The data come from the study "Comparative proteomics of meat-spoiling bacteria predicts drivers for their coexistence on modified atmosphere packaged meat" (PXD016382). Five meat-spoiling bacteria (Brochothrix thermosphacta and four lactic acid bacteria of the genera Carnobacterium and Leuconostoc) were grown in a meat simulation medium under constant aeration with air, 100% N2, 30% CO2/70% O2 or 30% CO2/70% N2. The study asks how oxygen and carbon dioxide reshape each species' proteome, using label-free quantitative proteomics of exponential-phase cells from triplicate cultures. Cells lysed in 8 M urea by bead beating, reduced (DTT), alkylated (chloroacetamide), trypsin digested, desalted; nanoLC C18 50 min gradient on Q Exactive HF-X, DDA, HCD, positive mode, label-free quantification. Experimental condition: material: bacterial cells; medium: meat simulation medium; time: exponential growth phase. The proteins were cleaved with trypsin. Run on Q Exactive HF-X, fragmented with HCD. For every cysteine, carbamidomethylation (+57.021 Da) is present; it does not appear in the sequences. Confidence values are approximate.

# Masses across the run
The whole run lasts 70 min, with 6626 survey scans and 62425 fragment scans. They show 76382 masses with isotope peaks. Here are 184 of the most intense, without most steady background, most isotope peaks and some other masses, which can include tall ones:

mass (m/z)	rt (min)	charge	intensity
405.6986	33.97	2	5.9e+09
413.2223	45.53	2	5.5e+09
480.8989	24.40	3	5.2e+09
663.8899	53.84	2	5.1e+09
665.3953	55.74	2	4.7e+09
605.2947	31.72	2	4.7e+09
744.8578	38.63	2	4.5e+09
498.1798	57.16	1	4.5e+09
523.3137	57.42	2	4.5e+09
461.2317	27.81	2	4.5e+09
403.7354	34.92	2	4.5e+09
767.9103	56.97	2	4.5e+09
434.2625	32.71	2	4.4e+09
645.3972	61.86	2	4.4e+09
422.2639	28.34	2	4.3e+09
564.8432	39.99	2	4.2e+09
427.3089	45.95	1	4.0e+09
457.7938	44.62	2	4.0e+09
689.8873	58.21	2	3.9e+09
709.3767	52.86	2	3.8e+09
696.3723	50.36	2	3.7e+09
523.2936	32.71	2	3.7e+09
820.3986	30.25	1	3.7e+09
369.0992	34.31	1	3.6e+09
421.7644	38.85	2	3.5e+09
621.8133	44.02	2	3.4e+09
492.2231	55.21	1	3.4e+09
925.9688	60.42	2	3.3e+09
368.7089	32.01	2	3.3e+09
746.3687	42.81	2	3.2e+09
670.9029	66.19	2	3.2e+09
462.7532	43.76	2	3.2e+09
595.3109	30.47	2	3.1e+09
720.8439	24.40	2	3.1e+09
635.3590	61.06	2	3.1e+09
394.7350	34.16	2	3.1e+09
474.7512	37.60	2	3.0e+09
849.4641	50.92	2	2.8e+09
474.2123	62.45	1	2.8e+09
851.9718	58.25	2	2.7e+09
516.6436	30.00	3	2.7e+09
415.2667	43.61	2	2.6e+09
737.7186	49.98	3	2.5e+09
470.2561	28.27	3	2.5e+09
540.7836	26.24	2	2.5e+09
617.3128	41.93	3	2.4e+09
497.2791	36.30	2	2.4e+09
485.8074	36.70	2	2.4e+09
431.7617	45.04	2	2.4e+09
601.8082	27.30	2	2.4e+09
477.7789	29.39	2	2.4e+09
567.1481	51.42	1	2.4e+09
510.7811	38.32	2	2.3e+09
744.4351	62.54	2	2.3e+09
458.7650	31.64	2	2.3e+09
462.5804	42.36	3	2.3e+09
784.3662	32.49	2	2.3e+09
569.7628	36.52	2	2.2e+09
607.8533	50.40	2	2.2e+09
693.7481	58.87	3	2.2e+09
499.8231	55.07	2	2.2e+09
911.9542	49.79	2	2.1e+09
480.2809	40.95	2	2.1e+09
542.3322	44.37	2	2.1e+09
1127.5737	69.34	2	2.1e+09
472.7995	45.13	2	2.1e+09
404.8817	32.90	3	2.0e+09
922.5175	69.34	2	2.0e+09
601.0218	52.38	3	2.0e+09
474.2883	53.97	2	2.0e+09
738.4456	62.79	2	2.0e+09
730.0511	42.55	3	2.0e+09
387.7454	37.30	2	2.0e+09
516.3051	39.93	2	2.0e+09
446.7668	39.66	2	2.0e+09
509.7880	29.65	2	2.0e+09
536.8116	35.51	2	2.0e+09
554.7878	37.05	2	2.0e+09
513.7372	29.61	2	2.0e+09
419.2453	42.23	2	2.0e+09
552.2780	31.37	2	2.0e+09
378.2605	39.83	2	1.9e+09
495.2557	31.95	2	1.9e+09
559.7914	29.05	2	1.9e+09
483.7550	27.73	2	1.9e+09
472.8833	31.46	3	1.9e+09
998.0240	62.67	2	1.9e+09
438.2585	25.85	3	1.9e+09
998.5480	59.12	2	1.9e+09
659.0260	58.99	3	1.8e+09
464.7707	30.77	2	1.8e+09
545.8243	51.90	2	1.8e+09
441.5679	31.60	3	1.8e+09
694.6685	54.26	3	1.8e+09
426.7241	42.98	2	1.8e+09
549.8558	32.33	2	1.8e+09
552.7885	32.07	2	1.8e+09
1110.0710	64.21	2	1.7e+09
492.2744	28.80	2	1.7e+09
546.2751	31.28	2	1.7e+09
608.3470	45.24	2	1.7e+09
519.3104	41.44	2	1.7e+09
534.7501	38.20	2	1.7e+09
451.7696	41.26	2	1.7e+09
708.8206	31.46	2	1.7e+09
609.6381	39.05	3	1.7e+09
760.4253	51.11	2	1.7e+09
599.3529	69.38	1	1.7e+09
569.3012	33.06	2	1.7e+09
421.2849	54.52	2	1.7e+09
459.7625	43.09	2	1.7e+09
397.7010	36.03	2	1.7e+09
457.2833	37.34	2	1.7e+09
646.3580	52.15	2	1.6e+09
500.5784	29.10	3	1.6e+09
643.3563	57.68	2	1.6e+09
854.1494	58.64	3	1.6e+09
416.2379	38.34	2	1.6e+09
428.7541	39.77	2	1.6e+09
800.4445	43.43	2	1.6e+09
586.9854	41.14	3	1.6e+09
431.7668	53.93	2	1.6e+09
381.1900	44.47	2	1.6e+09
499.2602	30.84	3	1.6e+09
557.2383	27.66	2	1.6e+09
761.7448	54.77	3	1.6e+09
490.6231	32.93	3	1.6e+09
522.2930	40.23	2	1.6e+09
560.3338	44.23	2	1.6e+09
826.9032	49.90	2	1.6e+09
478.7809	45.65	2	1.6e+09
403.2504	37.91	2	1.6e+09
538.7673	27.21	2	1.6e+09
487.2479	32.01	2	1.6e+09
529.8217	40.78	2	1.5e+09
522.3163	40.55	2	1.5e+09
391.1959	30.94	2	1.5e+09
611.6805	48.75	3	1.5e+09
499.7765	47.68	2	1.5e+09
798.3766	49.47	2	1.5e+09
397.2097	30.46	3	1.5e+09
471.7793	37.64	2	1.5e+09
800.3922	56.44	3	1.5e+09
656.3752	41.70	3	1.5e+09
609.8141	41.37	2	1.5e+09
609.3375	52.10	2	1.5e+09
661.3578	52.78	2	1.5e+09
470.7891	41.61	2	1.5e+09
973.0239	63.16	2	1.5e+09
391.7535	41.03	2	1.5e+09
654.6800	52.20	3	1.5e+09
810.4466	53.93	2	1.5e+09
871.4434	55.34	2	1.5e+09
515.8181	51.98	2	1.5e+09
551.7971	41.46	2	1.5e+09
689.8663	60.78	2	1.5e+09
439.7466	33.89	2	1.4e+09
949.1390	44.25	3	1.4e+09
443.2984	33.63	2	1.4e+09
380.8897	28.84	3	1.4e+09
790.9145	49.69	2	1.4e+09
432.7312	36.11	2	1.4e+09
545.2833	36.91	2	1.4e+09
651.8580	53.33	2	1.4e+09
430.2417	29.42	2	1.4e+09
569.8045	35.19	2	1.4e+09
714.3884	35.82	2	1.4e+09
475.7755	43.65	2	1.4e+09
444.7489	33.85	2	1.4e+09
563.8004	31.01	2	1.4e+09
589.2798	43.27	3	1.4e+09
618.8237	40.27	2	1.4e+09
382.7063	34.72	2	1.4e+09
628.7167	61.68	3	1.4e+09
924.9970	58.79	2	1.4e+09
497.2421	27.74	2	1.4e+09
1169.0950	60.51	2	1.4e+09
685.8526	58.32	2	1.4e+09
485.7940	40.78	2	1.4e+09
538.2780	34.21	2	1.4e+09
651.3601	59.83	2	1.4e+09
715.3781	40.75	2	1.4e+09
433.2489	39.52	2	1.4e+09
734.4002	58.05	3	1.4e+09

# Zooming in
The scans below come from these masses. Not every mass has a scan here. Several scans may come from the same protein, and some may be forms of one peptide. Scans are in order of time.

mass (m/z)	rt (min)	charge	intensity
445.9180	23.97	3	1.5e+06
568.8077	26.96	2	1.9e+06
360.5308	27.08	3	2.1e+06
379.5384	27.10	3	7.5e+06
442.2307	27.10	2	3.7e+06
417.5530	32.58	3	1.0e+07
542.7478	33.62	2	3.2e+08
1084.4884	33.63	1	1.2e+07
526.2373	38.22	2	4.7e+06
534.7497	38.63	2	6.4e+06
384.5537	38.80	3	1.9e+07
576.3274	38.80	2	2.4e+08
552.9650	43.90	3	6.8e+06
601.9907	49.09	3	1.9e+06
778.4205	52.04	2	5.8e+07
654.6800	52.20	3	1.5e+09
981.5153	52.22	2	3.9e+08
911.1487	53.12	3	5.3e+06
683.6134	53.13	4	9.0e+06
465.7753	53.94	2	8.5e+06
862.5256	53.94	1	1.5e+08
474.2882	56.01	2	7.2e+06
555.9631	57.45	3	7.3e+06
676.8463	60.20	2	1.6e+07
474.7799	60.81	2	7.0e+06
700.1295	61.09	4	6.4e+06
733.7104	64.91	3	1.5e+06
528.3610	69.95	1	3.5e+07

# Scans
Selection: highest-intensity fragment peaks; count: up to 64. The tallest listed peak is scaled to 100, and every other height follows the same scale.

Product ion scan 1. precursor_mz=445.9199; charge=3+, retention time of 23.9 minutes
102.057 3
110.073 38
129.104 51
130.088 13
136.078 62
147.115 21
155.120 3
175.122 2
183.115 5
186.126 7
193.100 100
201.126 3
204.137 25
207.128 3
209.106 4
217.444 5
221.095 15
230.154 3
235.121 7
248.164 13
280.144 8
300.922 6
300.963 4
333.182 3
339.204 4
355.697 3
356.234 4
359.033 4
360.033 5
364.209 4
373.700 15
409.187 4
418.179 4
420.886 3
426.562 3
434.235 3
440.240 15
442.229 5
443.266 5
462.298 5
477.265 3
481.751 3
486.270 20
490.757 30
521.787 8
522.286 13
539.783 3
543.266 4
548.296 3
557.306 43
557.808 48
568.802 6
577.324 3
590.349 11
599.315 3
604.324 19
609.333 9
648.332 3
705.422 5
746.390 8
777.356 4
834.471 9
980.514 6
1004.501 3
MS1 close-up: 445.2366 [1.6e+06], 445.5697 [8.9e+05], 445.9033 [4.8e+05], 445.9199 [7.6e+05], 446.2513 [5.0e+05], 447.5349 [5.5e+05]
Peak annotations: Imm-E at 102.057 | Imm-H at 110.073 | y_1-H2O at 129.104 | y_1-NH3 at 130.088 | Imm-Y at 136.078 | y_1 at 147.115 | b_2-NH3 at 183.115 | y_2-H2O at 186.126 | y_2 at 204.137 | internal PH-CO at 207.128 | internal PH at 235.121 | y_3 at 333.182 | b_4-NH3 at 339.204 | b_7-NH3++ at 355.697 | b_4 at 356.234 | b_7++ at 364.209 | y_6++ at 373.700 | precursor-NH3+++ at 440.240 | y_7++ at 442.229 | y_8-H2O++ at 481.751 | y_8++ at 490.757 | internal HYLE at 543.266 | y_10++ at 568.802 | b_6 at 590.349 | y_11++ at 604.324 | y_5 at 609.333 | internal PHHYL at 648.332 | y_6 at 746.390 | y_8 at 980.514
Suggested sequence: KAGVPHHYLEGK
Probability: 0.90
Not ruled out: n/a
Further peaks fit a co-eluting peptide: GYAAHEKDTLTK (3+, m/z 445.24): b_2 at 221.095 | y_2 at 248.164 | y_4 at 462.298 | y_5 at 577.324 | y_6 at 705.422 | y_7 at 834.471

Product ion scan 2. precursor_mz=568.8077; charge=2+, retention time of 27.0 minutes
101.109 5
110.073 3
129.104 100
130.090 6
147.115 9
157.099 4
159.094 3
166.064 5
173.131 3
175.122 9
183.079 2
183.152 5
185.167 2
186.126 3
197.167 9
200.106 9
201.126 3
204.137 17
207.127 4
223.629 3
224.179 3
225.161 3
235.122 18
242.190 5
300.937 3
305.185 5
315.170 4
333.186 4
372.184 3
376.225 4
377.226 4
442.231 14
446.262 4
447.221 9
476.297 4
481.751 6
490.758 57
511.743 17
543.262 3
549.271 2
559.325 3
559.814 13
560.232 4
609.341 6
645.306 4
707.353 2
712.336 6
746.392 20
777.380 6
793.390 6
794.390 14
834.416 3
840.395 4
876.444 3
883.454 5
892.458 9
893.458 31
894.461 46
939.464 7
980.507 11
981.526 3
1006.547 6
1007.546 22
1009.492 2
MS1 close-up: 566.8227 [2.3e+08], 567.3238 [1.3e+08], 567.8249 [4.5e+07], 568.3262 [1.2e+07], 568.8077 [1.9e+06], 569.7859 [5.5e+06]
Relative to scan 1, this peptide measures about 199.14 Da lighter. Recurring here: scan 1's y_1, y_2, y_6, y_7++, y_8 and y_8++. Moved by the same mass: scan 1's b_4 to 157.099 (b_2 here).
Peak annotations: Imm-K at 101.109 | Imm-H at 110.073 | a_2 at 129.104 | y_1-NH3 at 130.090 | y_1 at 147.115 | b_2 at 157.099 | y_2-H2O at 186.126 | y_2 at 204.137 | internal PH-CO at 207.127 | internal PH at 235.122 | y_3-H2O at 315.170 | internal PHH at 372.184 | y_7++ at 442.231 | y_4 at 446.262 | y_8-H2O++ at 481.751 | y_8++ at 490.758 | internal HYLE at 543.262 | y_6 at 746.392 | internal PHHYLE at 777.380 | y_7 at 883.454 | y_8 at 980.507
Suggested sequence: GVPHHYLEGK
Probability: 0.99
Not ruled out: n/a

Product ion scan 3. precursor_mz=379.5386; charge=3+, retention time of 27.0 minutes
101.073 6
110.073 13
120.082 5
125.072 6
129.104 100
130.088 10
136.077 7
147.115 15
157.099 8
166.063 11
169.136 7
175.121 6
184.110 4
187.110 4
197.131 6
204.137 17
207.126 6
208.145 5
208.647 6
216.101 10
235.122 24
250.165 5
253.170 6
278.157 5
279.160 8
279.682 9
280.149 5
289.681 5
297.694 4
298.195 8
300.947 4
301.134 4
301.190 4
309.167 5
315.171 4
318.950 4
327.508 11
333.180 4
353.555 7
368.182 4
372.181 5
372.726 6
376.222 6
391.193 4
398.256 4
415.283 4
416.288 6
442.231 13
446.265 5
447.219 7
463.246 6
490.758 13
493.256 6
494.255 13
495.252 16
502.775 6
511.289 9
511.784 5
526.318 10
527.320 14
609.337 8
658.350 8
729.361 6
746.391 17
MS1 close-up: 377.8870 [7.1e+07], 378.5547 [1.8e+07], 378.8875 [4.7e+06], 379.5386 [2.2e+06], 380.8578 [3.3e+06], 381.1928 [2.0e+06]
Same neutral mass as scan 2, at another charge and at about the same time. Recurring here: that scan's b_2, y_1, y_2, y_4, y_6, y_7++ and y_8++.
Peak annotations: Imm-H at 110.073 | a_2 at 129.104 | y_1-NH3 at 130.088 | Imm-Y at 136.077 | y_1 at 147.115 | b_2 at 157.099 | internal VP-CO at 169.136 | y_2-NH3 at 187.110 | internal VP at 197.131 | y_2 at 204.137 | internal PH-CO at 207.126 | internal PH at 235.122 | internal HY at 301.134 | y_3-H2O at 315.171 | y_8+++ at 327.508 | y_3 at 333.180 | internal PHH at 372.181 | y_7++ at 442.231 | y_4 at 446.265 | y_8++ at 490.758 | y_5 at 609.337 | y_6-NH3 at 729.361 | y_6 at 746.391
Suggested sequence: GVPHHYLEGK
Probability: 0.99
Not ruled out: n/a

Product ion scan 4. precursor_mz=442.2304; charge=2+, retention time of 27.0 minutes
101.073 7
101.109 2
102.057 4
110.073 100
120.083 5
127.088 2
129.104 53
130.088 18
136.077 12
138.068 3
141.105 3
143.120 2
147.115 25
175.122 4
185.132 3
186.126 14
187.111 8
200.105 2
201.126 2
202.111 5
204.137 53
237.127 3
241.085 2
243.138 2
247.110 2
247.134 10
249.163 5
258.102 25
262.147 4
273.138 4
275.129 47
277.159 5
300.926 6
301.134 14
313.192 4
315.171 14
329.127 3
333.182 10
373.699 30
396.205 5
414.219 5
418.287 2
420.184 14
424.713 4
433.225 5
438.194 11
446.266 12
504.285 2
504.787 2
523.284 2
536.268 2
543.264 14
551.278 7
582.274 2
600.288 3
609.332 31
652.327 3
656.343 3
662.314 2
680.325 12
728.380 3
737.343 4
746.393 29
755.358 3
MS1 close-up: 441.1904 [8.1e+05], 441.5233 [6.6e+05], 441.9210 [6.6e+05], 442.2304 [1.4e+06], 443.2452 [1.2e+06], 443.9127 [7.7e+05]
Compared with scan 3, the neutral mass is about 253.15 Da lighter. The two peak together, so the shorter may have broken off the longer in the ion source. The peaks in common include that scan's y_1, y_2, y_3, y_4, y_5 and y_6.
Peak annotations: Imm-K at 101.109 | Imm-E at 102.057 | Imm-H at 110.073 | y_1-H2O at 129.104 | y_1-NH3 at 130.088 | Imm-Y at 136.077 | y_1 at 147.115 | y_2-H2O at 186.126 | y_2-NH3 at 187.111 | y_2 at 204.137 | internal LE at 243.138 | a_2 at 247.134 | internal YL-CO at 249.163 | internal HY-CO at 273.138 | b_2 at 275.129 | internal YL at 277.159 | internal HY at 301.134 | y_3-H2O at 315.171 | y_3 at 333.182 | y_6++ at 373.699 | internal HYL at 414.219 | b_3-H2O at 420.184 | precursor-H2O++ at 433.225 | b_3 at 438.194 | y_4 at 446.266 | a_4 at 523.284 | internal HYLE at 543.264 | b_4 at 551.278 | y_5 at 609.332 | a_5 at 652.327 | b_5-H2O at 662.314 | b_5 at 680.325 | y_6-H2O at 728.380 | b_6 at 737.343 | y_6 at 746.393
Suggested sequence: HHYLEGK
Probability: 0.99
Not ruled out: n/a

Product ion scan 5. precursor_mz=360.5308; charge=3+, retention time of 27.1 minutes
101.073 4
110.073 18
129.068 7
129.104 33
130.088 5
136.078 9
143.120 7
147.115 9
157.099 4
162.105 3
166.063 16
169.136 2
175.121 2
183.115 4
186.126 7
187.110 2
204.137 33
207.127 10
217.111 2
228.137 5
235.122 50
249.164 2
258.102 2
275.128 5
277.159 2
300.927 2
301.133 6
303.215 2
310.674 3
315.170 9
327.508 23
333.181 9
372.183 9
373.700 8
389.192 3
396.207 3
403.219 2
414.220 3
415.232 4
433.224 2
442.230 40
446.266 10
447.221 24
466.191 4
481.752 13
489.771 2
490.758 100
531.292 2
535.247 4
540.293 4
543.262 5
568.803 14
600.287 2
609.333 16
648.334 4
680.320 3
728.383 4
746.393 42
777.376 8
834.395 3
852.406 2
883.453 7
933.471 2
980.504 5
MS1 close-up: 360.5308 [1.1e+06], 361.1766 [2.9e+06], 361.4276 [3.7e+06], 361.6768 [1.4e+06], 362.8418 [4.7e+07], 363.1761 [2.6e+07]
Compared with scan 3, the neutral mass is about 57.02 Da lighter. The two peak together, so the shorter may have broken off the longer in the ion source. Shared peaks include that scan's y_2, y_3, y_4, y_5, y_6, y_7++, y_8++ and y_8+++.
Peak annotations: Imm-H at 110.073 | y_1-H2O at 129.104 | y_1-NH3 at 130.088 | Imm-Y at 136.078 | y_1 at 147.115 | a_2 at 169.136 | y_2-H2O at 186.126 | y_2-NH3 at 187.110 | y_2 at 204.137 | internal PH-CO at 207.127 | internal PH at 235.122 | internal YL-CO at 249.164 | internal HH at 275.128 | internal YL at 277.159 | internal HY at 301.133 | y_3-H2O at 315.170 | y_8+++ at 327.508 | y_3 at 333.181 | internal PHH at 372.183 | y_6++ at 373.700 | internal HYL at 414.220 | y_7-H2O++ at 433.224 | y_7++ at 442.230 | y_4 at 446.266 | y_8-H2O++ at 481.752 | y_8++ at 490.758 | internal PHHY at 535.247 | precursor++ at 540.293 | internal HYLE at 543.262 | y_5 at 609.333 | internal PHHYL at 648.334 | y_6-H2O at 728.383 | y_6 at 746.393 | internal PHHYLE at 777.376 | y_7 at 883.453 | b_8 at 933.471 | y_8 at 980.504
Suggested sequence: VPHHYLEGK
Probability: 0.99
Not ruled out: n/a

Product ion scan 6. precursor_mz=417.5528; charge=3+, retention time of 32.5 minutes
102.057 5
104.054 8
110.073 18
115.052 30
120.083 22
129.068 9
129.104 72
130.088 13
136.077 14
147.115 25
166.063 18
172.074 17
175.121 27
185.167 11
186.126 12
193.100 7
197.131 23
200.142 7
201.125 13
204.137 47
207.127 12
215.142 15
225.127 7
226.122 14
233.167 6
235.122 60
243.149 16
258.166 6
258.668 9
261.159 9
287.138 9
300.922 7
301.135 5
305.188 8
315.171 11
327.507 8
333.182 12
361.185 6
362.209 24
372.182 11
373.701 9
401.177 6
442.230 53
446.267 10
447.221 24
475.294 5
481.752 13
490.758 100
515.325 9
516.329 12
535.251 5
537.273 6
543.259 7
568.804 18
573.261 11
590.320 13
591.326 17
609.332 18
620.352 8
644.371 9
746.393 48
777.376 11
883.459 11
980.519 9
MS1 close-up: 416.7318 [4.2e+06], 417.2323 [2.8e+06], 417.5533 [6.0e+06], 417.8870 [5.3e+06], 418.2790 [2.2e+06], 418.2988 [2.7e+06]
Against scan 1, the neutral mass is about 85.10 Da lighter. The peaks in common include scan 1's y_2, y_3, y_5, y_6, y_6++, y_7++, y_8++ and y_10++.
Peak annotations: Imm-E at 102.057 | Imm-H at 110.073 | b_1 at 115.052 | y_1-H2O at 129.104 | y_1-NH3 at 130.088 | Imm-Y at 136.077 | y_1 at 147.115 | b_2 at 172.074 | y_2-H2O at 186.126 | internal VP at 197.131 | y_2 at 204.137 | internal PH-CO at 207.127 | internal PH at 235.122 | a_3 at 243.149 | internal HY at 301.135 | y_3-H2O at 315.171 | y_8+++ at 327.507 | y_3 at 333.182 | internal PHH at 372.182 | y_6++ at 373.701 | y_7++ at 442.230 | y_4 at 446.267 | y_8-H2O++ at 481.752 | y_8++ at 490.758 | internal PHHY at 535.251 | y_10++ at 568.804 | y_5-H2O at 591.326 | y_5 at 609.332 | y_6 at 746.393 | internal PHHYLE at 777.376 | y_7 at 883.459
Suggested sequence: (carb)-AGVPHHYLEGK
Probability: 0.90
Not ruled out: n/a

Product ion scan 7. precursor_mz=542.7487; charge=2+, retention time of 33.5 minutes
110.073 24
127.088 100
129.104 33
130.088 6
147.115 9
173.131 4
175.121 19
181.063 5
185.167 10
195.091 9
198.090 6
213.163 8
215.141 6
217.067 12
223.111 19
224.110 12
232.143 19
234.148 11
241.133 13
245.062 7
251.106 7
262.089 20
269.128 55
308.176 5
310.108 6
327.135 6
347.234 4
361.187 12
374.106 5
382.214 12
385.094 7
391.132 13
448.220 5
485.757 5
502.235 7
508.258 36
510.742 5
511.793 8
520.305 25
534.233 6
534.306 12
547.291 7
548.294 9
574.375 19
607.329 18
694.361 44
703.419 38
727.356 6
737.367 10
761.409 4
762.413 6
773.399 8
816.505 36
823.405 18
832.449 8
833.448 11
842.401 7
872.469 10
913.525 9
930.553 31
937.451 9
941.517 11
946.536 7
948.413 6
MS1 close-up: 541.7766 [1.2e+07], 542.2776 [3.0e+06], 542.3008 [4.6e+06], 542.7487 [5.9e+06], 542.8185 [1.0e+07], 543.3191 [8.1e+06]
Peak annotations: y_1 at 175.121 | b_2-CH4SO at 198.090 | y_2 at 232.143 | b_2-NH3 at 245.062 | b_2 at 262.089 | b_3-CH4SO at 327.135 | y_3 at 361.187 | b_3-NH3 at 374.106 | b_3 at 391.132 | y_4 at 508.258 | precursor-NH3++ at 534.233 | y_5 at 607.329 | y_6 at 694.361 | y_7 at 823.405 | y_8 at 937.451
Suggested sequence: M(ox)NESVFEGR
Probability: 0.99
Not ruled out: n/a

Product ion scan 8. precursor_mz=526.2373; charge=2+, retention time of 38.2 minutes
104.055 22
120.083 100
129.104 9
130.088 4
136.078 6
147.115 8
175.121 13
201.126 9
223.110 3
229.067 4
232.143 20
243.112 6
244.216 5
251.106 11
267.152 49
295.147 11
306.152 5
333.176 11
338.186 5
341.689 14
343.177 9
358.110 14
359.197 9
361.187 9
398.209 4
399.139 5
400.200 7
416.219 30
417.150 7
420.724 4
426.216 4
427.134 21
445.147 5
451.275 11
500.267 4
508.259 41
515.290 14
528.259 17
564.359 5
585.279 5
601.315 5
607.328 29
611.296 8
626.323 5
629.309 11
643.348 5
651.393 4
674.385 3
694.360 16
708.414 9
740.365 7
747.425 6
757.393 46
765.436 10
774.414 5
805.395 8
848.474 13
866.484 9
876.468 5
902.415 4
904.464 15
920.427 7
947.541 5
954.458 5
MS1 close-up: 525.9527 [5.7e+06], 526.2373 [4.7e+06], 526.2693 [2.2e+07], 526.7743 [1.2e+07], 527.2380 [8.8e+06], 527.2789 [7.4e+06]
Compared with scan 7, this peptide measures about 33.02 Da lighter. The peaks in common include scan 7's y_1, y_2, y_3, y_4, y_5 and y_6. Moved by the same mass: scan 7's b_2 to 229.067, b_3 to 358.110.
Peak annotations: Imm-M at 104.055 | Imm-F at 120.083 | y_1 at 175.121 | b_2 at 229.067 | y_2 at 232.143 | y_3-H2O at 343.177 | b_3 at 358.110 | y_3 at 361.187 | a_4 at 417.150 | b_4-H2O at 427.134 | b_4 at 445.147 | y_4 at 508.259 | y_5 at 607.328 | y_6 at 694.360 | y_7-H2O at 805.395 | y_8-H2O at 902.415 | y_8 at 920.427
Suggested sequence: MN(-nh3)ESVFEGR
Probability: 0.75
Not ruled out: something unlisted (0.25)

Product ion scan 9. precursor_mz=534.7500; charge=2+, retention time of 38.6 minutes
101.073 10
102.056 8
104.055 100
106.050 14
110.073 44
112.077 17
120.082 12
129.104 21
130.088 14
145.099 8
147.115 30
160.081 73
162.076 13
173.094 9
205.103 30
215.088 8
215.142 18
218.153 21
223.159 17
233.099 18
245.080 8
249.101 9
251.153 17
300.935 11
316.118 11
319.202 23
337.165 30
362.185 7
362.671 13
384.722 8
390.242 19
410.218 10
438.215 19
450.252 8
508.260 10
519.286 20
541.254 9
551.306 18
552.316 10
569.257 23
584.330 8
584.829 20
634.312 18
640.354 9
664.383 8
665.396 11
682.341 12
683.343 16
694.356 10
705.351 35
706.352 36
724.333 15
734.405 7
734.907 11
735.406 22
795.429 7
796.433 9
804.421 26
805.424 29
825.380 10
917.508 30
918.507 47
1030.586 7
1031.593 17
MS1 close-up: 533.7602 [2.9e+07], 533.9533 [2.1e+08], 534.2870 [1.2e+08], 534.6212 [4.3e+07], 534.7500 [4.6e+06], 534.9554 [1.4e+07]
Peak annotations: Imm-E at 102.056 | Imm-M at 104.055 | Imm-F at 120.082 | y_4 at 508.260 | y_6 at 694.356
Suggested sequence: MNESVFEGR
Probability: 0.90
Not ruled out: n/a

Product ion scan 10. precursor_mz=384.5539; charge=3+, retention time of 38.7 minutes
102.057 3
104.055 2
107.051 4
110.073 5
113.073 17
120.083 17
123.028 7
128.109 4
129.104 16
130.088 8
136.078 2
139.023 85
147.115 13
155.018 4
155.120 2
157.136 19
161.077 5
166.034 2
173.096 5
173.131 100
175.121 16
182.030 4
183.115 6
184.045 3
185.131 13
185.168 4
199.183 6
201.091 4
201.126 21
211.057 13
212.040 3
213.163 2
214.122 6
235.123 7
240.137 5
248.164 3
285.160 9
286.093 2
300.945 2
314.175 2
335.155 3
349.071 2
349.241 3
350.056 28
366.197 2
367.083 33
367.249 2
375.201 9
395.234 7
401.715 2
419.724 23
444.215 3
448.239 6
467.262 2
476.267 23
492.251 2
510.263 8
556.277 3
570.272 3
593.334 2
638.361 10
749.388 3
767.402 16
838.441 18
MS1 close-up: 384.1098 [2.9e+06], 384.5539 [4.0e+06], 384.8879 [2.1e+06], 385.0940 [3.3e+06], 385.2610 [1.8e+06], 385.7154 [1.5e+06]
Peak annotations: Imm-E at 102.057 | Imm-F at 120.083 | y_1-H2O at 129.104 | y_1-NH3 at 130.088 | y_1 at 147.115 | internal LA-CO at 157.136 | internal AE-CO at 173.096 | a_2 at 173.131 | b_2-H2O at 183.115 | internal LA at 185.131 | internal AE at 201.091 | b_2 at 201.126 | y_2 at 248.164 | internal LAE at 314.175 | y_6-H2O++ at 375.201 | y_3 at 395.234 | y_7++ at 419.724 | internal AEKD at 444.215 | y_8-H2O++ at 467.262 | y_8++ at 476.267 | y_4-H2O at 492.251 | y_4 at 510.263 | y_5 at 638.361 | y_6-H2O at 749.388 | y_6 at 767.402 | y_7 at 838.441
Suggested sequence: SLLAEKDFTK
Probability: 0.99
Not ruled out: n/a

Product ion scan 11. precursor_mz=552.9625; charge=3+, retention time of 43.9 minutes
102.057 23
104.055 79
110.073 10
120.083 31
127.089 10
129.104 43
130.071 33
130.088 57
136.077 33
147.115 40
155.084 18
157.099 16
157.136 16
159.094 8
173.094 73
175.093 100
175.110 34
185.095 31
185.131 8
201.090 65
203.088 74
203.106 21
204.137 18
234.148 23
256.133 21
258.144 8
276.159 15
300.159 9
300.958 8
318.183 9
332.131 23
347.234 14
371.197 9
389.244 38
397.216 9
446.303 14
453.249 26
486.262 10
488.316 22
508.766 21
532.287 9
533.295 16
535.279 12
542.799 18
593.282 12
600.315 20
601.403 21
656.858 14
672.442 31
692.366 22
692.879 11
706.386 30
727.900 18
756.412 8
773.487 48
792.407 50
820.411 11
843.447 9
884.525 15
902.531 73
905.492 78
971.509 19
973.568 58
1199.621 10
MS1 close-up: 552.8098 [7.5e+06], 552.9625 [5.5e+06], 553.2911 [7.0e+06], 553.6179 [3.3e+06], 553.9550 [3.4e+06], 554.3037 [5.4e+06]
Peak annotations: Imm-E at 102.057 | Imm-H at 110.073 | y_1-H2O at 129.104 | y_1-NH3 at 130.088 | Imm-Y at 136.077 | y_1 at 147.115 | a_2 at 175.110 | b_2-H2O at 185.095 | b_2 at 203.106 | y_2 at 204.137 | b_3-H2O at 256.133 | internal AID at 300.159 | internal AAID at 371.197 | y_9++ at 486.262 | y_10++ at 542.799 | y_11++ at 600.315 | y_12++ at 656.858 | y_6 at 706.386 | y_14++ at 727.900 | y_7 at 843.447 | y_9 at 971.509 | y_11 at 1199.621
Suggested sequence: TTAAIDLGAHPEYLGK
Probability: 0.99
Not ruled out: n/a

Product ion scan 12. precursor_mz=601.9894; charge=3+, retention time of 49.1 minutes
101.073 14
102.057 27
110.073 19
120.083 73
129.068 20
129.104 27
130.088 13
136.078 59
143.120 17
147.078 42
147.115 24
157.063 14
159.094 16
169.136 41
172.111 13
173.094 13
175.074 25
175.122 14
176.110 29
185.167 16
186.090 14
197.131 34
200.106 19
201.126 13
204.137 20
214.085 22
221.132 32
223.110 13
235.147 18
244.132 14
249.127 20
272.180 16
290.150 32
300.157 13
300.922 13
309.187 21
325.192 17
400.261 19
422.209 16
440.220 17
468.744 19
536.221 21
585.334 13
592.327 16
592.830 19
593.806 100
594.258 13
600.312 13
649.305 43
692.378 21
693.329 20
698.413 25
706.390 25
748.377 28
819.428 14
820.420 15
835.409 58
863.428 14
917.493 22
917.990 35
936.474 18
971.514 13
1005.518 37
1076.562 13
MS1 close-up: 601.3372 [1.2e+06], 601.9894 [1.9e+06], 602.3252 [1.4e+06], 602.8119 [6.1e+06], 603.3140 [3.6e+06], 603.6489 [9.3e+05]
Relative to scan 11, the neutral mass is about 147.08 Da heavier. Shared peaks include scan 11's y_1, y_2, y_6, y_9 and y_11++.
Peak annotations: Imm-E at 102.057 | Imm-H at 110.073 | Imm-F at 120.083 | y_1-H2O at 129.104 | y_1-NH3 at 130.088 | Imm-Y at 136.078 | y_1 at 147.115 | y_2 at 204.137 | a_2 at 221.132 | internal TAA at 244.132 | b_2 at 249.127 | internal AID at 300.157 | y_11++ at 600.312 | y_13++ at 692.378 | y_6 at 706.390 | b_16-H2O++ at 820.420 | y_9 at 971.514
Suggested sequence: FTTAAIDLGAHPEYLGK
Probability: 0.85
Not ruled out: something unlisted (0.15)

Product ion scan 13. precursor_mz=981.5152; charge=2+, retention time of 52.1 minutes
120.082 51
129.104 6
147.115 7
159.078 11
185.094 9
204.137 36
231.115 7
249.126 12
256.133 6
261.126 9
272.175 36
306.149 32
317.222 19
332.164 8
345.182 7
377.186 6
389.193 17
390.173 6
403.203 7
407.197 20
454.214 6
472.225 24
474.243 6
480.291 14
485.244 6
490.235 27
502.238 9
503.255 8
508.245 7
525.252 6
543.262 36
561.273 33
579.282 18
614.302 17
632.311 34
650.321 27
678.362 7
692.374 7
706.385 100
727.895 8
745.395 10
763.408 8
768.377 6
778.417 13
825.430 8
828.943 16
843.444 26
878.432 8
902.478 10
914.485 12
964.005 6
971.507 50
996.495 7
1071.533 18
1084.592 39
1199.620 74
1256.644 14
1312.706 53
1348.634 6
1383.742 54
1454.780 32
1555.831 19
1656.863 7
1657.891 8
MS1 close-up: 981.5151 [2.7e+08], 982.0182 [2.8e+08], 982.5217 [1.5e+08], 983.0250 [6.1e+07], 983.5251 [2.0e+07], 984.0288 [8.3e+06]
Relative to scan 12, the neutral mass is about 158.07 Da heavier. Shared peaks include scan 12's y_1, y_2, y_6, y_9 and y_13++. Shifted by that mass: that scan's b_2 to 407.197 (b_4 here).
Peak annotations: Imm-F at 120.082 | y_1-H2O at 129.104 | y_1 at 147.115 | b_2 at 159.078 | y_2 at 204.137 | internal FT-H2O at 231.115 | internal FT at 249.126 | b_3 at 306.149 | y_3 at 317.222 | internal TTAA at 345.182 | internal PEY at 390.173 | b_4 at 407.197 | y_4 at 480.291 | b_5-H2O at 490.235 | internal PEYL at 503.255 | b_5 at 508.245 | b_6-H2O at 561.273 | b_6 at 579.282 | b_7-H2O at 632.311 | b_7 at 650.321 | y_13++ at 692.374 | y_6 at 706.385 | y_14++ at 727.895 | b_8-H2O at 745.395 | b_8 at 763.408 | y_15++ at 778.417 | y_7-H2O at 825.430 | y_16++ at 828.943 | y_7 at 843.444 | b_9 at 878.432 | y_17++ at 902.478 | y_8 at 914.485 | y_9 at 971.507 | y_10 at 1084.592 | y_11 at 1199.620 | b_13 at 1256.644 | y_12 at 1312.706 | y_13 at 1383.742 | y_14 at 1454.780 | y_15 at 1555.831
Suggested sequence: SAFTTAAIDLGAHPEYLGK
Probability: 0.99
Not ruled out: n/a

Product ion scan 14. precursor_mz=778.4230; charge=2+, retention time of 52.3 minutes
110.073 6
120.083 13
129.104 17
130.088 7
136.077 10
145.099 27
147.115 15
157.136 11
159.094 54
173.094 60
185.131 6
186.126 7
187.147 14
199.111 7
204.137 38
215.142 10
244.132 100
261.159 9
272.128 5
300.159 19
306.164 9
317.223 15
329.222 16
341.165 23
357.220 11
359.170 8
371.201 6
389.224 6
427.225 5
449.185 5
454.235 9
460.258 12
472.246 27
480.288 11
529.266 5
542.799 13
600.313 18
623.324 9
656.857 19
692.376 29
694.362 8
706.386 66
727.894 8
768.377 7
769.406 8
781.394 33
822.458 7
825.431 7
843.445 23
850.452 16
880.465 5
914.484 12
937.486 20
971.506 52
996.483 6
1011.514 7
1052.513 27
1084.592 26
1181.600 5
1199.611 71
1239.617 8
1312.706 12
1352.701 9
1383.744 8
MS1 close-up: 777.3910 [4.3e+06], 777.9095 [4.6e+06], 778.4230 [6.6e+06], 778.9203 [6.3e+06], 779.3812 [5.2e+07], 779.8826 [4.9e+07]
Compared with scan 11, this peptide measures about 101.03 Da lighter. Shared peaks include scan 11's y_6, y_7, y_9, y_10++, y_11, y_11++, y_12++ and y_14++.
Peak annotations: Imm-H at 110.073 | y_1-H2O at 129.104 | y_1-NH3 at 130.088 | Imm-Y at 136.077 | a_2 at 145.099 | y_1 at 147.115 | internal AI-CO at 157.136 | b_2 at 173.094 | internal AI at 185.131 | y_2-H2O at 186.126 | y_2 at 204.137 | b_3 at 244.132 | internal AID at 300.159 | y_3 at 317.223 | a_4 at 329.222 | b_4 at 357.220 | b_5-H2O at 454.235 | b_5 at 472.246 | y_4 at 480.288 | y_10++ at 542.799 | y_11++ at 600.313 | y_12++ at 656.857 | y_13++ at 692.376 | y_6 at 706.386 | y_14++ at 727.894 | a_9 at 822.458 | y_7-H2O at 825.431 | y_7 at 843.445 | b_9 at 850.452 | y_8 at 914.484 | y_9 at 971.506 | y_10 at 1084.592 | y_11-H2O at 1181.600 | y_11 at 1199.611 | b_12 at 1239.617 | y_12 at 1312.706 | b_13 at 1352.701 | y_13 at 1383.744
Suggested sequence: TAAIDLGAHPEYLGK
Probability: 0.99
Not ruled out: n/a

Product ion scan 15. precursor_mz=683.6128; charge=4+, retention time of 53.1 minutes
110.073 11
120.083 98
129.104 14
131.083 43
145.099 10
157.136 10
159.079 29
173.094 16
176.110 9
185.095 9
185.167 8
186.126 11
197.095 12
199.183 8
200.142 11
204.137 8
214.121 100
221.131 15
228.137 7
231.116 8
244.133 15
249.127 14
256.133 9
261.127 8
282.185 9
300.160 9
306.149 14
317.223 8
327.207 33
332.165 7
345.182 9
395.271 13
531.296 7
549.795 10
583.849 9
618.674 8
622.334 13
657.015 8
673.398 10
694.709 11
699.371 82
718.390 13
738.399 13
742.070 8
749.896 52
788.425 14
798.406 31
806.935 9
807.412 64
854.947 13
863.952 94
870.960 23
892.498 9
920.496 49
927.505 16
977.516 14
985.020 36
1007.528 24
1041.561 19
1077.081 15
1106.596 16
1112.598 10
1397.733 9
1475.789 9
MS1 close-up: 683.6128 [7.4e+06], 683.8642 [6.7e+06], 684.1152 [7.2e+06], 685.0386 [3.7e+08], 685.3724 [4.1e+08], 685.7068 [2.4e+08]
Compared with scan 13, this peptide measures about 769.41 Da heavier. Recurring here: scan 13's b_2, b_3, y_2 and y_3. Moved by the same mass, divided by the ion's charge: that scan's y_6 to 1475.789 (y_13 here), y_13++ to 1077.081 (y_20++ here), y_14++ to 1112.598 (y_21++ here).
Peak annotations: Imm-H at 110.073 | Imm-F at 120.083 | y_1-H2O at 129.104 | a_2 at 131.083 | b_2 at 159.079 | y_2-H2O at 186.126 | y_2 at 204.137 | internal TAA at 244.133 | internal AID at 300.160 | b_3 at 306.149 | y_3 at 317.223 | internal TTAA at 345.182 | y_17+++ at 618.674 | y_18+++ at 657.015 | y_6 at 673.398 | y_19+++ at 694.709 | y_20+++ at 718.390 | y_13++ at 738.399 | y_21+++ at 742.070 | y_7 at 788.425 | y_14++ at 806.935 | y_16++ at 870.960 | y_17++ at 927.505 | y_18++ at 985.020 | y_19++ at 1041.561 | y_20++ at 1077.081 | y_21++ at 1112.598 | y_13 at 1475.789
Suggested sequence: SAFTTAAIDLGAHPEYLGKN(deam)DIQLGK
Probability: 0.95
Not ruled out: n/a

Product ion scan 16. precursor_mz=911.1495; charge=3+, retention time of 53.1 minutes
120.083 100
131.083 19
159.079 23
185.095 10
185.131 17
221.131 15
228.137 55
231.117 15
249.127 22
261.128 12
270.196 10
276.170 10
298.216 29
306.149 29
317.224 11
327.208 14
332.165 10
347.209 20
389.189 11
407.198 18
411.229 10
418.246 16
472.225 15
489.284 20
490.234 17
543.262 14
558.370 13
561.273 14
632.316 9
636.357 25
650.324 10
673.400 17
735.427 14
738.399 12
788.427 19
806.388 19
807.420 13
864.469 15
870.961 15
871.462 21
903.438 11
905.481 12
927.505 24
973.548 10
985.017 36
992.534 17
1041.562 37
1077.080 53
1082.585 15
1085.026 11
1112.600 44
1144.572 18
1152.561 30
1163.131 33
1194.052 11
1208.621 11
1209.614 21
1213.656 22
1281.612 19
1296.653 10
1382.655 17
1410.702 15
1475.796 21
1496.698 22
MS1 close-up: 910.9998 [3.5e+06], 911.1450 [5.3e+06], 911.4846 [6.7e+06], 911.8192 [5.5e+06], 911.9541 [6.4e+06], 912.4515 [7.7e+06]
The same neutral mass as scan 15, at another charge and at about the same time. Recurring here: scan 15's y_13, y_13++, y_16++, y_17++, y_18++, y_19++, y_20++ and y_21++.
Peak annotations: Imm-F at 120.083 | a_2 at 131.083 | b_2 at 159.079 | internal AI at 185.131 | internal FT-CO at 221.131 | internal FT-H2O at 231.117 | internal FT at 249.127 | b_3 at 306.149 | y_3 at 317.224 | b_4-H2O at 389.189 | b_4 at 407.198 | b_5-H2O at 490.234 | y_5 at 558.370 | b_6-H2O at 561.273 | b_7-H2O at 632.316 | b_7 at 650.324 | y_6 at 673.400 | y_13++ at 738.399 | y_7 at 788.427 | y_16++ at 870.961 | y_16++ isotope at 871.462 | precursor-NH3+++ at 905.481 | y_17++ at 927.505 | y_9 at 973.548 | y_18++ at 985.017 | y_19++ at 1041.562 | y_20++ at 1077.080 | y_21++ at 1112.600 | y_22++ at 1163.131 | y_23++ at 1213.656 | y_13 at 1475.796
Suggested sequence: SAFTTAAIDLGAHPEYLGKN(deam)DIQLGK
Probability: 0.99
Not ruled out: n/a

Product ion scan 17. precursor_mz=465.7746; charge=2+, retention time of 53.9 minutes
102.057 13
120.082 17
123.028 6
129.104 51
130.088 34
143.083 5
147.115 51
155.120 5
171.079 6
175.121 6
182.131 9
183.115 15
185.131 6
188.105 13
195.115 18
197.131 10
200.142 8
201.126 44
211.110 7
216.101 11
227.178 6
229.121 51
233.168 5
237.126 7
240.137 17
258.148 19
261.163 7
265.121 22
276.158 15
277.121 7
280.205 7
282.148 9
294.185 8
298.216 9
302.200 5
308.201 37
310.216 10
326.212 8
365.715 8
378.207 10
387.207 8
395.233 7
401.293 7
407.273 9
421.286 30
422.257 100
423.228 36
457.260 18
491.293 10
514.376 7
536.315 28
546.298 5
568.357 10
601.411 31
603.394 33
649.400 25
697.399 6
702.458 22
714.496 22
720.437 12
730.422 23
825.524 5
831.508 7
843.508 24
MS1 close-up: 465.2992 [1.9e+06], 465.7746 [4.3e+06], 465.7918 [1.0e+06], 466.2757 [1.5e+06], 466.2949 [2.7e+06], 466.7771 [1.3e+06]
Peak annotations: Imm-E at 102.057 | Imm-F at 120.082 | y_1-H2O at 129.104 | y_1-NH3 at 130.088 | y_1 at 147.115 | a_2 at 183.115 | b_2 at 211.110 | y_2-H2O at 258.148 | b_3-NH3 at 265.121 | y_2 at 276.158 | b_3 at 282.148 | internal IAL at 298.216 | b_4-NH3 at 378.207 | b_4 at 395.233 | y_3 at 423.228 | precursor-NH3++ at 457.260 | b_5-NH3 at 491.293 | y_4 at 536.315 | y_5 at 649.400 | y_6 at 720.437
Suggested sequence: N(-nh3)IALLFEK
Probability: 0.75
Not ruled out: something unlisted (0.25)

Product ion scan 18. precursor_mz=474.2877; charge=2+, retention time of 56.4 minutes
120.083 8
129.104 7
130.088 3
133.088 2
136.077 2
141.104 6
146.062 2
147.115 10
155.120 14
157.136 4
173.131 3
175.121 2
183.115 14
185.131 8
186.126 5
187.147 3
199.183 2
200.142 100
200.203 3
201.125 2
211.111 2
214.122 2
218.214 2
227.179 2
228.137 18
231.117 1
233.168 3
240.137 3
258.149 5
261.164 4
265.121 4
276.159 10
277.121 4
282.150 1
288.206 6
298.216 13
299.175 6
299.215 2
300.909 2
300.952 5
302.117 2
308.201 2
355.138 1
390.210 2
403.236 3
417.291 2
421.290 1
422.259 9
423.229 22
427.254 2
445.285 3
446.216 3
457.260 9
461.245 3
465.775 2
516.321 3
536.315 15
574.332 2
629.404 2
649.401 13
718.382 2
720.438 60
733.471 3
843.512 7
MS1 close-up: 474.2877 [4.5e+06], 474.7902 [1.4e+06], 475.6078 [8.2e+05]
Peak annotations: Imm-F at 120.083 | y_1-H2O at 129.104 | y_1-NH3 at 130.088 | y_1 at 147.115 | internal IA-CO at 157.136 | internal IA at 185.131 | internal LL-CO at 199.183 | a_2 at 200.142 | b_2-NH3 at 211.111 | internal LL at 227.179 | b_2 at 228.137 | internal LF-CO at 233.168 | y_2-H2O at 258.149 | internal LF at 261.164 | y_2 at 276.159 | internal FE at 277.121 | b_3-NH3 at 282.150 | internal IAL at 298.216 | b_3 at 299.175 | internal LFE at 390.210 | y_3 at 423.229 | internal ALLF at 445.285 | precursor-NH3++ at 465.775 | y_4 at 536.315 | y_5 at 649.401 | y_6 at 720.438
Suggested sequence: NIALLFEK
Probability: 0.99
Not ruled out: n/a

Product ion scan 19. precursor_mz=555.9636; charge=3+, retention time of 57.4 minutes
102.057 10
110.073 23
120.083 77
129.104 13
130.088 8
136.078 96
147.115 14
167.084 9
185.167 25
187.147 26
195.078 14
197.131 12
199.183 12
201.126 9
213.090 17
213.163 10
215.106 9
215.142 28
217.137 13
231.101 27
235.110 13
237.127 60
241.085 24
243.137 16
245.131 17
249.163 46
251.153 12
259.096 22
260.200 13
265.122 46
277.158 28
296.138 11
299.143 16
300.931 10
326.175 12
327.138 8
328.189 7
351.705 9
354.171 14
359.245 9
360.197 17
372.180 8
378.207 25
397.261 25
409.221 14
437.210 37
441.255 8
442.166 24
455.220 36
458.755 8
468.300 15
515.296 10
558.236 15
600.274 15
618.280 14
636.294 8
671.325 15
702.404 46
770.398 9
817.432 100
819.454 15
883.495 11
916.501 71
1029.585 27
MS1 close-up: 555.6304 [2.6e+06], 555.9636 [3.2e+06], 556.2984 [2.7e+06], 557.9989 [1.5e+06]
Peak annotations: a_1 at 102.057 | Imm-H at 110.073 | Imm-F at 120.083 | y_1-H2O at 129.104 | y_1-NH3 at 130.088 | Imm-Y at 136.078 | y_1 at 147.115 | internal LV-CO at 185.167 | internal LT-CO at 187.147 | internal LT-H2O at 197.131 | internal LV at 213.163 | internal VD at 215.106 | internal LT at 215.142 | a_2 at 231.101 | internal FS at 235.110 | internal TY-CO at 237.127 | b_2-H2O at 241.085 | internal EL at 243.137 | internal YL-CO at 249.163 | internal HL at 251.153 | b_2 at 259.096 | y_2 at 260.200 | internal TY at 265.122 | internal YL at 277.158 | internal SAH at 296.138 | internal LVD at 328.189 | y_6++ at 351.705 | b_3-H2O at 354.171 | internal LTY-H2O at 360.197 | b_3 at 372.180 | internal LTY at 378.207 | y_3 at 397.261 | y_7++ at 409.221 | b_4-H2O at 455.220 | y_8++ at 458.755 | y_4 at 468.300 | y_9++ at 515.296 | b_5-H2O at 618.280 | b_5 at 636.294 | y_6 at 702.404 | y_7 at 817.432 | y_8 at 916.501 | y_9 at 1029.585
Suggested sequence: EELTYLVDFSAHLK selected as M+1
Probability: 0.99
Not ruled out: n/a

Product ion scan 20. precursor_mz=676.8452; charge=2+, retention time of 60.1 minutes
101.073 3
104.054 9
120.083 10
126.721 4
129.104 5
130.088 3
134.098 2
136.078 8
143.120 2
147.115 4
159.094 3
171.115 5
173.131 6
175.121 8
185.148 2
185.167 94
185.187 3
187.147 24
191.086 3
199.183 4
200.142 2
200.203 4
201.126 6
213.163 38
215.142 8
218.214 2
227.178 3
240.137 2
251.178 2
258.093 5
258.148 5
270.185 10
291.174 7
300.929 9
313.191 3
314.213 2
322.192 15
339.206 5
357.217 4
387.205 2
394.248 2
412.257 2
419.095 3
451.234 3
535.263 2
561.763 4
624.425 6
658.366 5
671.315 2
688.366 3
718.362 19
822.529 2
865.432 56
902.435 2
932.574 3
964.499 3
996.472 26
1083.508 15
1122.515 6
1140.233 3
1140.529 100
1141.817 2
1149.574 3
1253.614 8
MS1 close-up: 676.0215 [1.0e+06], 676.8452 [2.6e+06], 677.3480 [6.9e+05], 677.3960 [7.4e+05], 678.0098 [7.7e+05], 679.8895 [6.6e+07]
Peak annotations: Imm-M at 104.054 | Imm-F at 120.083 | internal LG-CO at 143.120 | internal LG at 171.115 | y_1 at 175.121 | a_2 at 185.167 | b_2 at 213.163 | internal LGS-H2O at 240.137 | internal LGS at 258.148 | b_3 at 270.185 | y_2 at 322.192 | b_4-H2O at 339.206 | b_4 at 357.217 | y_3 at 451.234 | y_10-H2O++ at 561.763 | y_6 at 718.362 | y_7 at 865.432 | y_8 at 996.472 | y_9 at 1083.508 | y_10-H2O at 1122.515 | y_10 at 1140.529 | y_11 at 1253.614
Suggested sequence: VLGSMFD(-h2o)GIEFR
Probability: 0.80
Not ruled out: something unlisted (0.20)

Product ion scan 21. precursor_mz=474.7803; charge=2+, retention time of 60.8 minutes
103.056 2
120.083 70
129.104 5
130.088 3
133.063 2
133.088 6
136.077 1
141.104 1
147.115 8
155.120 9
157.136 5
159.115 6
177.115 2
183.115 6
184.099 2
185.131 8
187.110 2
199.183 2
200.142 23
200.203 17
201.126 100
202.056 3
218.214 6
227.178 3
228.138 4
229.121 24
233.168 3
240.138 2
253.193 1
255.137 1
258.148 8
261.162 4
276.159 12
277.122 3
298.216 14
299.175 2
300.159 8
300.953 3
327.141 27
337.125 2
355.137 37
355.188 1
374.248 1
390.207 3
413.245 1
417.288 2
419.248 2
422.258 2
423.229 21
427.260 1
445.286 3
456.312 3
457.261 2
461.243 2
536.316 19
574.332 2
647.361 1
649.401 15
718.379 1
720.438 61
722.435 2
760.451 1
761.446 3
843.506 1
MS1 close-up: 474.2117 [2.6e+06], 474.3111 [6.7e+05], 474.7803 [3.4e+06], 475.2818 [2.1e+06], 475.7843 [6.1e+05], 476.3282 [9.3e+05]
Compared with scan 18, this peptide measures about 0.99 Da heavier. The peaks in common include that scan's y_1, y_2, y_3, y_4, y_5 and y_6. Moved by the same mass: scan 18's b_2 to 229.121, b_3 to 300.159.
Peak annotations: Imm-F at 120.083 | y_1-H2O at 129.104 | y_1-NH3 at 130.088 | y_1 at 147.115 | internal IA-CO at 157.136 | internal IA at 185.131 | internal LL-CO at 199.183 | a_2 at 201.126 | internal LL at 227.178 | b_2 at 229.121 | internal LF-CO at 233.168 | y_2-H2O at 258.148 | internal LF at 261.162 | y_2 at 276.159 | internal FE at 277.122 | internal IAL at 298.216 | b_3 at 300.159 | internal LLF at 374.248 | internal LFE at 390.207 | b_4 at 413.245 | y_3 at 423.229 | internal ALLF at 445.286 | y_4 at 536.316 | y_5 at 649.401 | y_6 at 720.438
Suggested sequence: N(deam)IALLFEK
Probability: 0.98
Not ruled out: n/a

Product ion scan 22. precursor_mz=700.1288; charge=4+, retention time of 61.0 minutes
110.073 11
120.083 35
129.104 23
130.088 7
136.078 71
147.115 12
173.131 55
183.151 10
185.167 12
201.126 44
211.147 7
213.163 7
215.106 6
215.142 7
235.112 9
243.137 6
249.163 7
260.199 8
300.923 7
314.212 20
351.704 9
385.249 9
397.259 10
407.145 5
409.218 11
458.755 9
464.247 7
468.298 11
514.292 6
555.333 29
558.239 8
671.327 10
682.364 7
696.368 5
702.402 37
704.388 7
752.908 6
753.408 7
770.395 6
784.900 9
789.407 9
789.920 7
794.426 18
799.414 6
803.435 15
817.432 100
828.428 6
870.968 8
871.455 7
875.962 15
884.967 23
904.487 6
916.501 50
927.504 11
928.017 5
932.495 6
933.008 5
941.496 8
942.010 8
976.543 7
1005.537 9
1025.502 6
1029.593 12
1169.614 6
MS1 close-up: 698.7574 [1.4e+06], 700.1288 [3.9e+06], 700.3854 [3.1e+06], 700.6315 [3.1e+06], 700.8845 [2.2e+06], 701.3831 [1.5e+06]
Peak annotations: Imm-H at 110.073 | Imm-F at 120.083 | y_1-H2O at 129.104 | y_1-NH3 at 130.088 | Imm-Y at 136.078 | y_1 at 147.115 | a_2 at 173.131 | internal LV-CO at 185.167 | b_2 at 201.126 | internal LV at 213.163 | internal VD at 215.106 | internal LT at 215.142 | internal FS at 235.112 | internal EL at 243.137 | y_2 at 260.199 | b_3 at 314.212 | y_6++ at 351.704 | b_4 at 385.249 | y_3 at 397.259 | y_7++ at 409.218 | y_8++ at 458.755 | y_4 at 468.298 | b_5 at 514.292 | y_5 at 555.333 | b_12++ at 696.368 | y_6 at 702.402 | b_13++ at 752.908 | b_13++ isotope at 753.408 | b_14-H2O++ at 794.426 | y_7-H2O at 799.414 | b_14++ at 803.435 | y_7 at 817.432 | b_15-H2O++ at 875.962 | b_15++ at 884.967 | b_8 at 904.487 | y_8 at 916.501 | b_16-H2O++ at 932.495 | b_9 at 1005.537 | y_9 at 1029.593
Suggested sequence: SLLAEKDFTKEELTYLVDFSAHLK
Probability: 0.99
Not ruled out: n/a

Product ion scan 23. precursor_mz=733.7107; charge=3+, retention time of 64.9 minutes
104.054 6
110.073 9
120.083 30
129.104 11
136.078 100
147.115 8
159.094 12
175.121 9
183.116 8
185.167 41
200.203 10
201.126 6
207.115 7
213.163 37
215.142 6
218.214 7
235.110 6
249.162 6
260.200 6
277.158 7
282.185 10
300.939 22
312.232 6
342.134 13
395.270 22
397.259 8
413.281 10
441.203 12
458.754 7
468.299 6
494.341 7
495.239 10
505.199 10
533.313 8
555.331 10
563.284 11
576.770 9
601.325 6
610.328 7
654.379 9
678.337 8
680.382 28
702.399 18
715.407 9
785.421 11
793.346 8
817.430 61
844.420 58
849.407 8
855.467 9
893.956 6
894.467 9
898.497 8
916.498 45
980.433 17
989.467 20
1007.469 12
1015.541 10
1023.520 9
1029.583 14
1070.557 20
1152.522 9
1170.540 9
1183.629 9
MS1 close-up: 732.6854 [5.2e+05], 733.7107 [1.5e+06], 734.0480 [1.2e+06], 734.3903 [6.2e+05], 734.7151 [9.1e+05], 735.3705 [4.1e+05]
Peak annotations: Imm-H at 110.073 | Imm-F at 120.083 | y_1-H2O at 129.104 | Imm-Y at 136.078 | y_1 at 147.115 | internal LV-CO at 185.167 | internal FS-CO at 207.115 | internal LV at 213.163 | internal LT at 215.142 | internal FS at 235.110 | internal YL-CO at 249.162 | y_2 at 260.200 | internal YL at 277.158 | y_3 at 397.259 | y_8++ at 458.754 | y_4 at 468.299 | b_8-H2O++ at 495.239 | y_5 at 555.331 | b_9-H2O++ at 576.770 | y_6 at 702.399 | b_6 at 793.346 | y_7 at 817.430 | y_8-H2O at 898.497 | y_8 at 916.498 | b_8-H2O at 989.467 | b_8 at 1007.469 | y_9 at 1029.583 | b_9-H2O at 1152.522 | b_9 at 1170.540
Suggested sequence: (carb)-DFTKEELTYLVDFSAHLK
Probability: 0.35
Not ruled out: something unlisted (0.65)

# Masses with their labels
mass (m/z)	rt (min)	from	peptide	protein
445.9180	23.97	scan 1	KAGVPHHYLEGK	argF
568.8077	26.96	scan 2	GVPHHYLEGK	argF
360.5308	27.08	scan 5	VPHHYLEGK	argF
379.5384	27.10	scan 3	GVPHHYLEGK	argF
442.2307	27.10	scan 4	HHYLEGK	argF
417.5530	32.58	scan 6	(carb)-AGVPHHYLEGK	argF
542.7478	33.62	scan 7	M(ox)NESVFEGR	argF
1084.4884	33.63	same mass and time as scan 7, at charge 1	M(ox)NESVFEGR	argF
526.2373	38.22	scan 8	MN(-nh3)ESVFEGR (uncertain)	argF, if the peptide is right
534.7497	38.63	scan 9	MNESVFEGR	argF
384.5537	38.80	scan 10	SLLAEKDFTK	argF
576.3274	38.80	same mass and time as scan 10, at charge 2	SLLAEKDFTK	argF
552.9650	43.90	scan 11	TTAAIDLGAHPEYLGK	argF
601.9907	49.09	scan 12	FTTAAIDLGAHPEYLGK	argF
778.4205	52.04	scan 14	TAAIDLGAHPEYLGK	argF
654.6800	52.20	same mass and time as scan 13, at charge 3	SAFTTAAIDLGAHPEYLGK	argF
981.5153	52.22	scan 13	SAFTTAAIDLGAHPEYLGK	argF
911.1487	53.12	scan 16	SAFTTAAIDLGAHPEYLGKN(deam)DIQLGK	argF
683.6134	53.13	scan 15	SAFTTAAIDLGAHPEYLGKN(deam)DIQLGK	argF
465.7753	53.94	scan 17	N(-nh3)IALLFEK (uncertain)	argF, if the peptide is right
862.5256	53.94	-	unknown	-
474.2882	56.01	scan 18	NIALLFEK	argF
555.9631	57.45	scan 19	EELTYLVDFSAHLK selected as M+1	argF
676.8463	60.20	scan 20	VLGSMFD(-h2o)GIEFR (uncertain)	argF, if the peptide is right
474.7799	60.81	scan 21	N(deam)IALLFEK	argF
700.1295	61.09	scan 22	SLLAEKDFTKEELTYLVDFSAHLK	argF
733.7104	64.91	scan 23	(carb)-DFTKEELTYLVDFSAHLK (only a guess)	argF, if the peptide is right
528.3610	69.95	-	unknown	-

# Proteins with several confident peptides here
- Scans 1, 2, 3, 4, 5, 6, 7, 9, 10, 11, 12, 13, 14, 15, 16, 18, 19, 21 and 22: 15 peptides of Ornithine carbamoyltransferase (argF, A0AAW9K323). These scans cover residues 1-33, 37-56 and 63-88 of its 338 residues. Scans 8, 17, 20 and 23 may belong here too.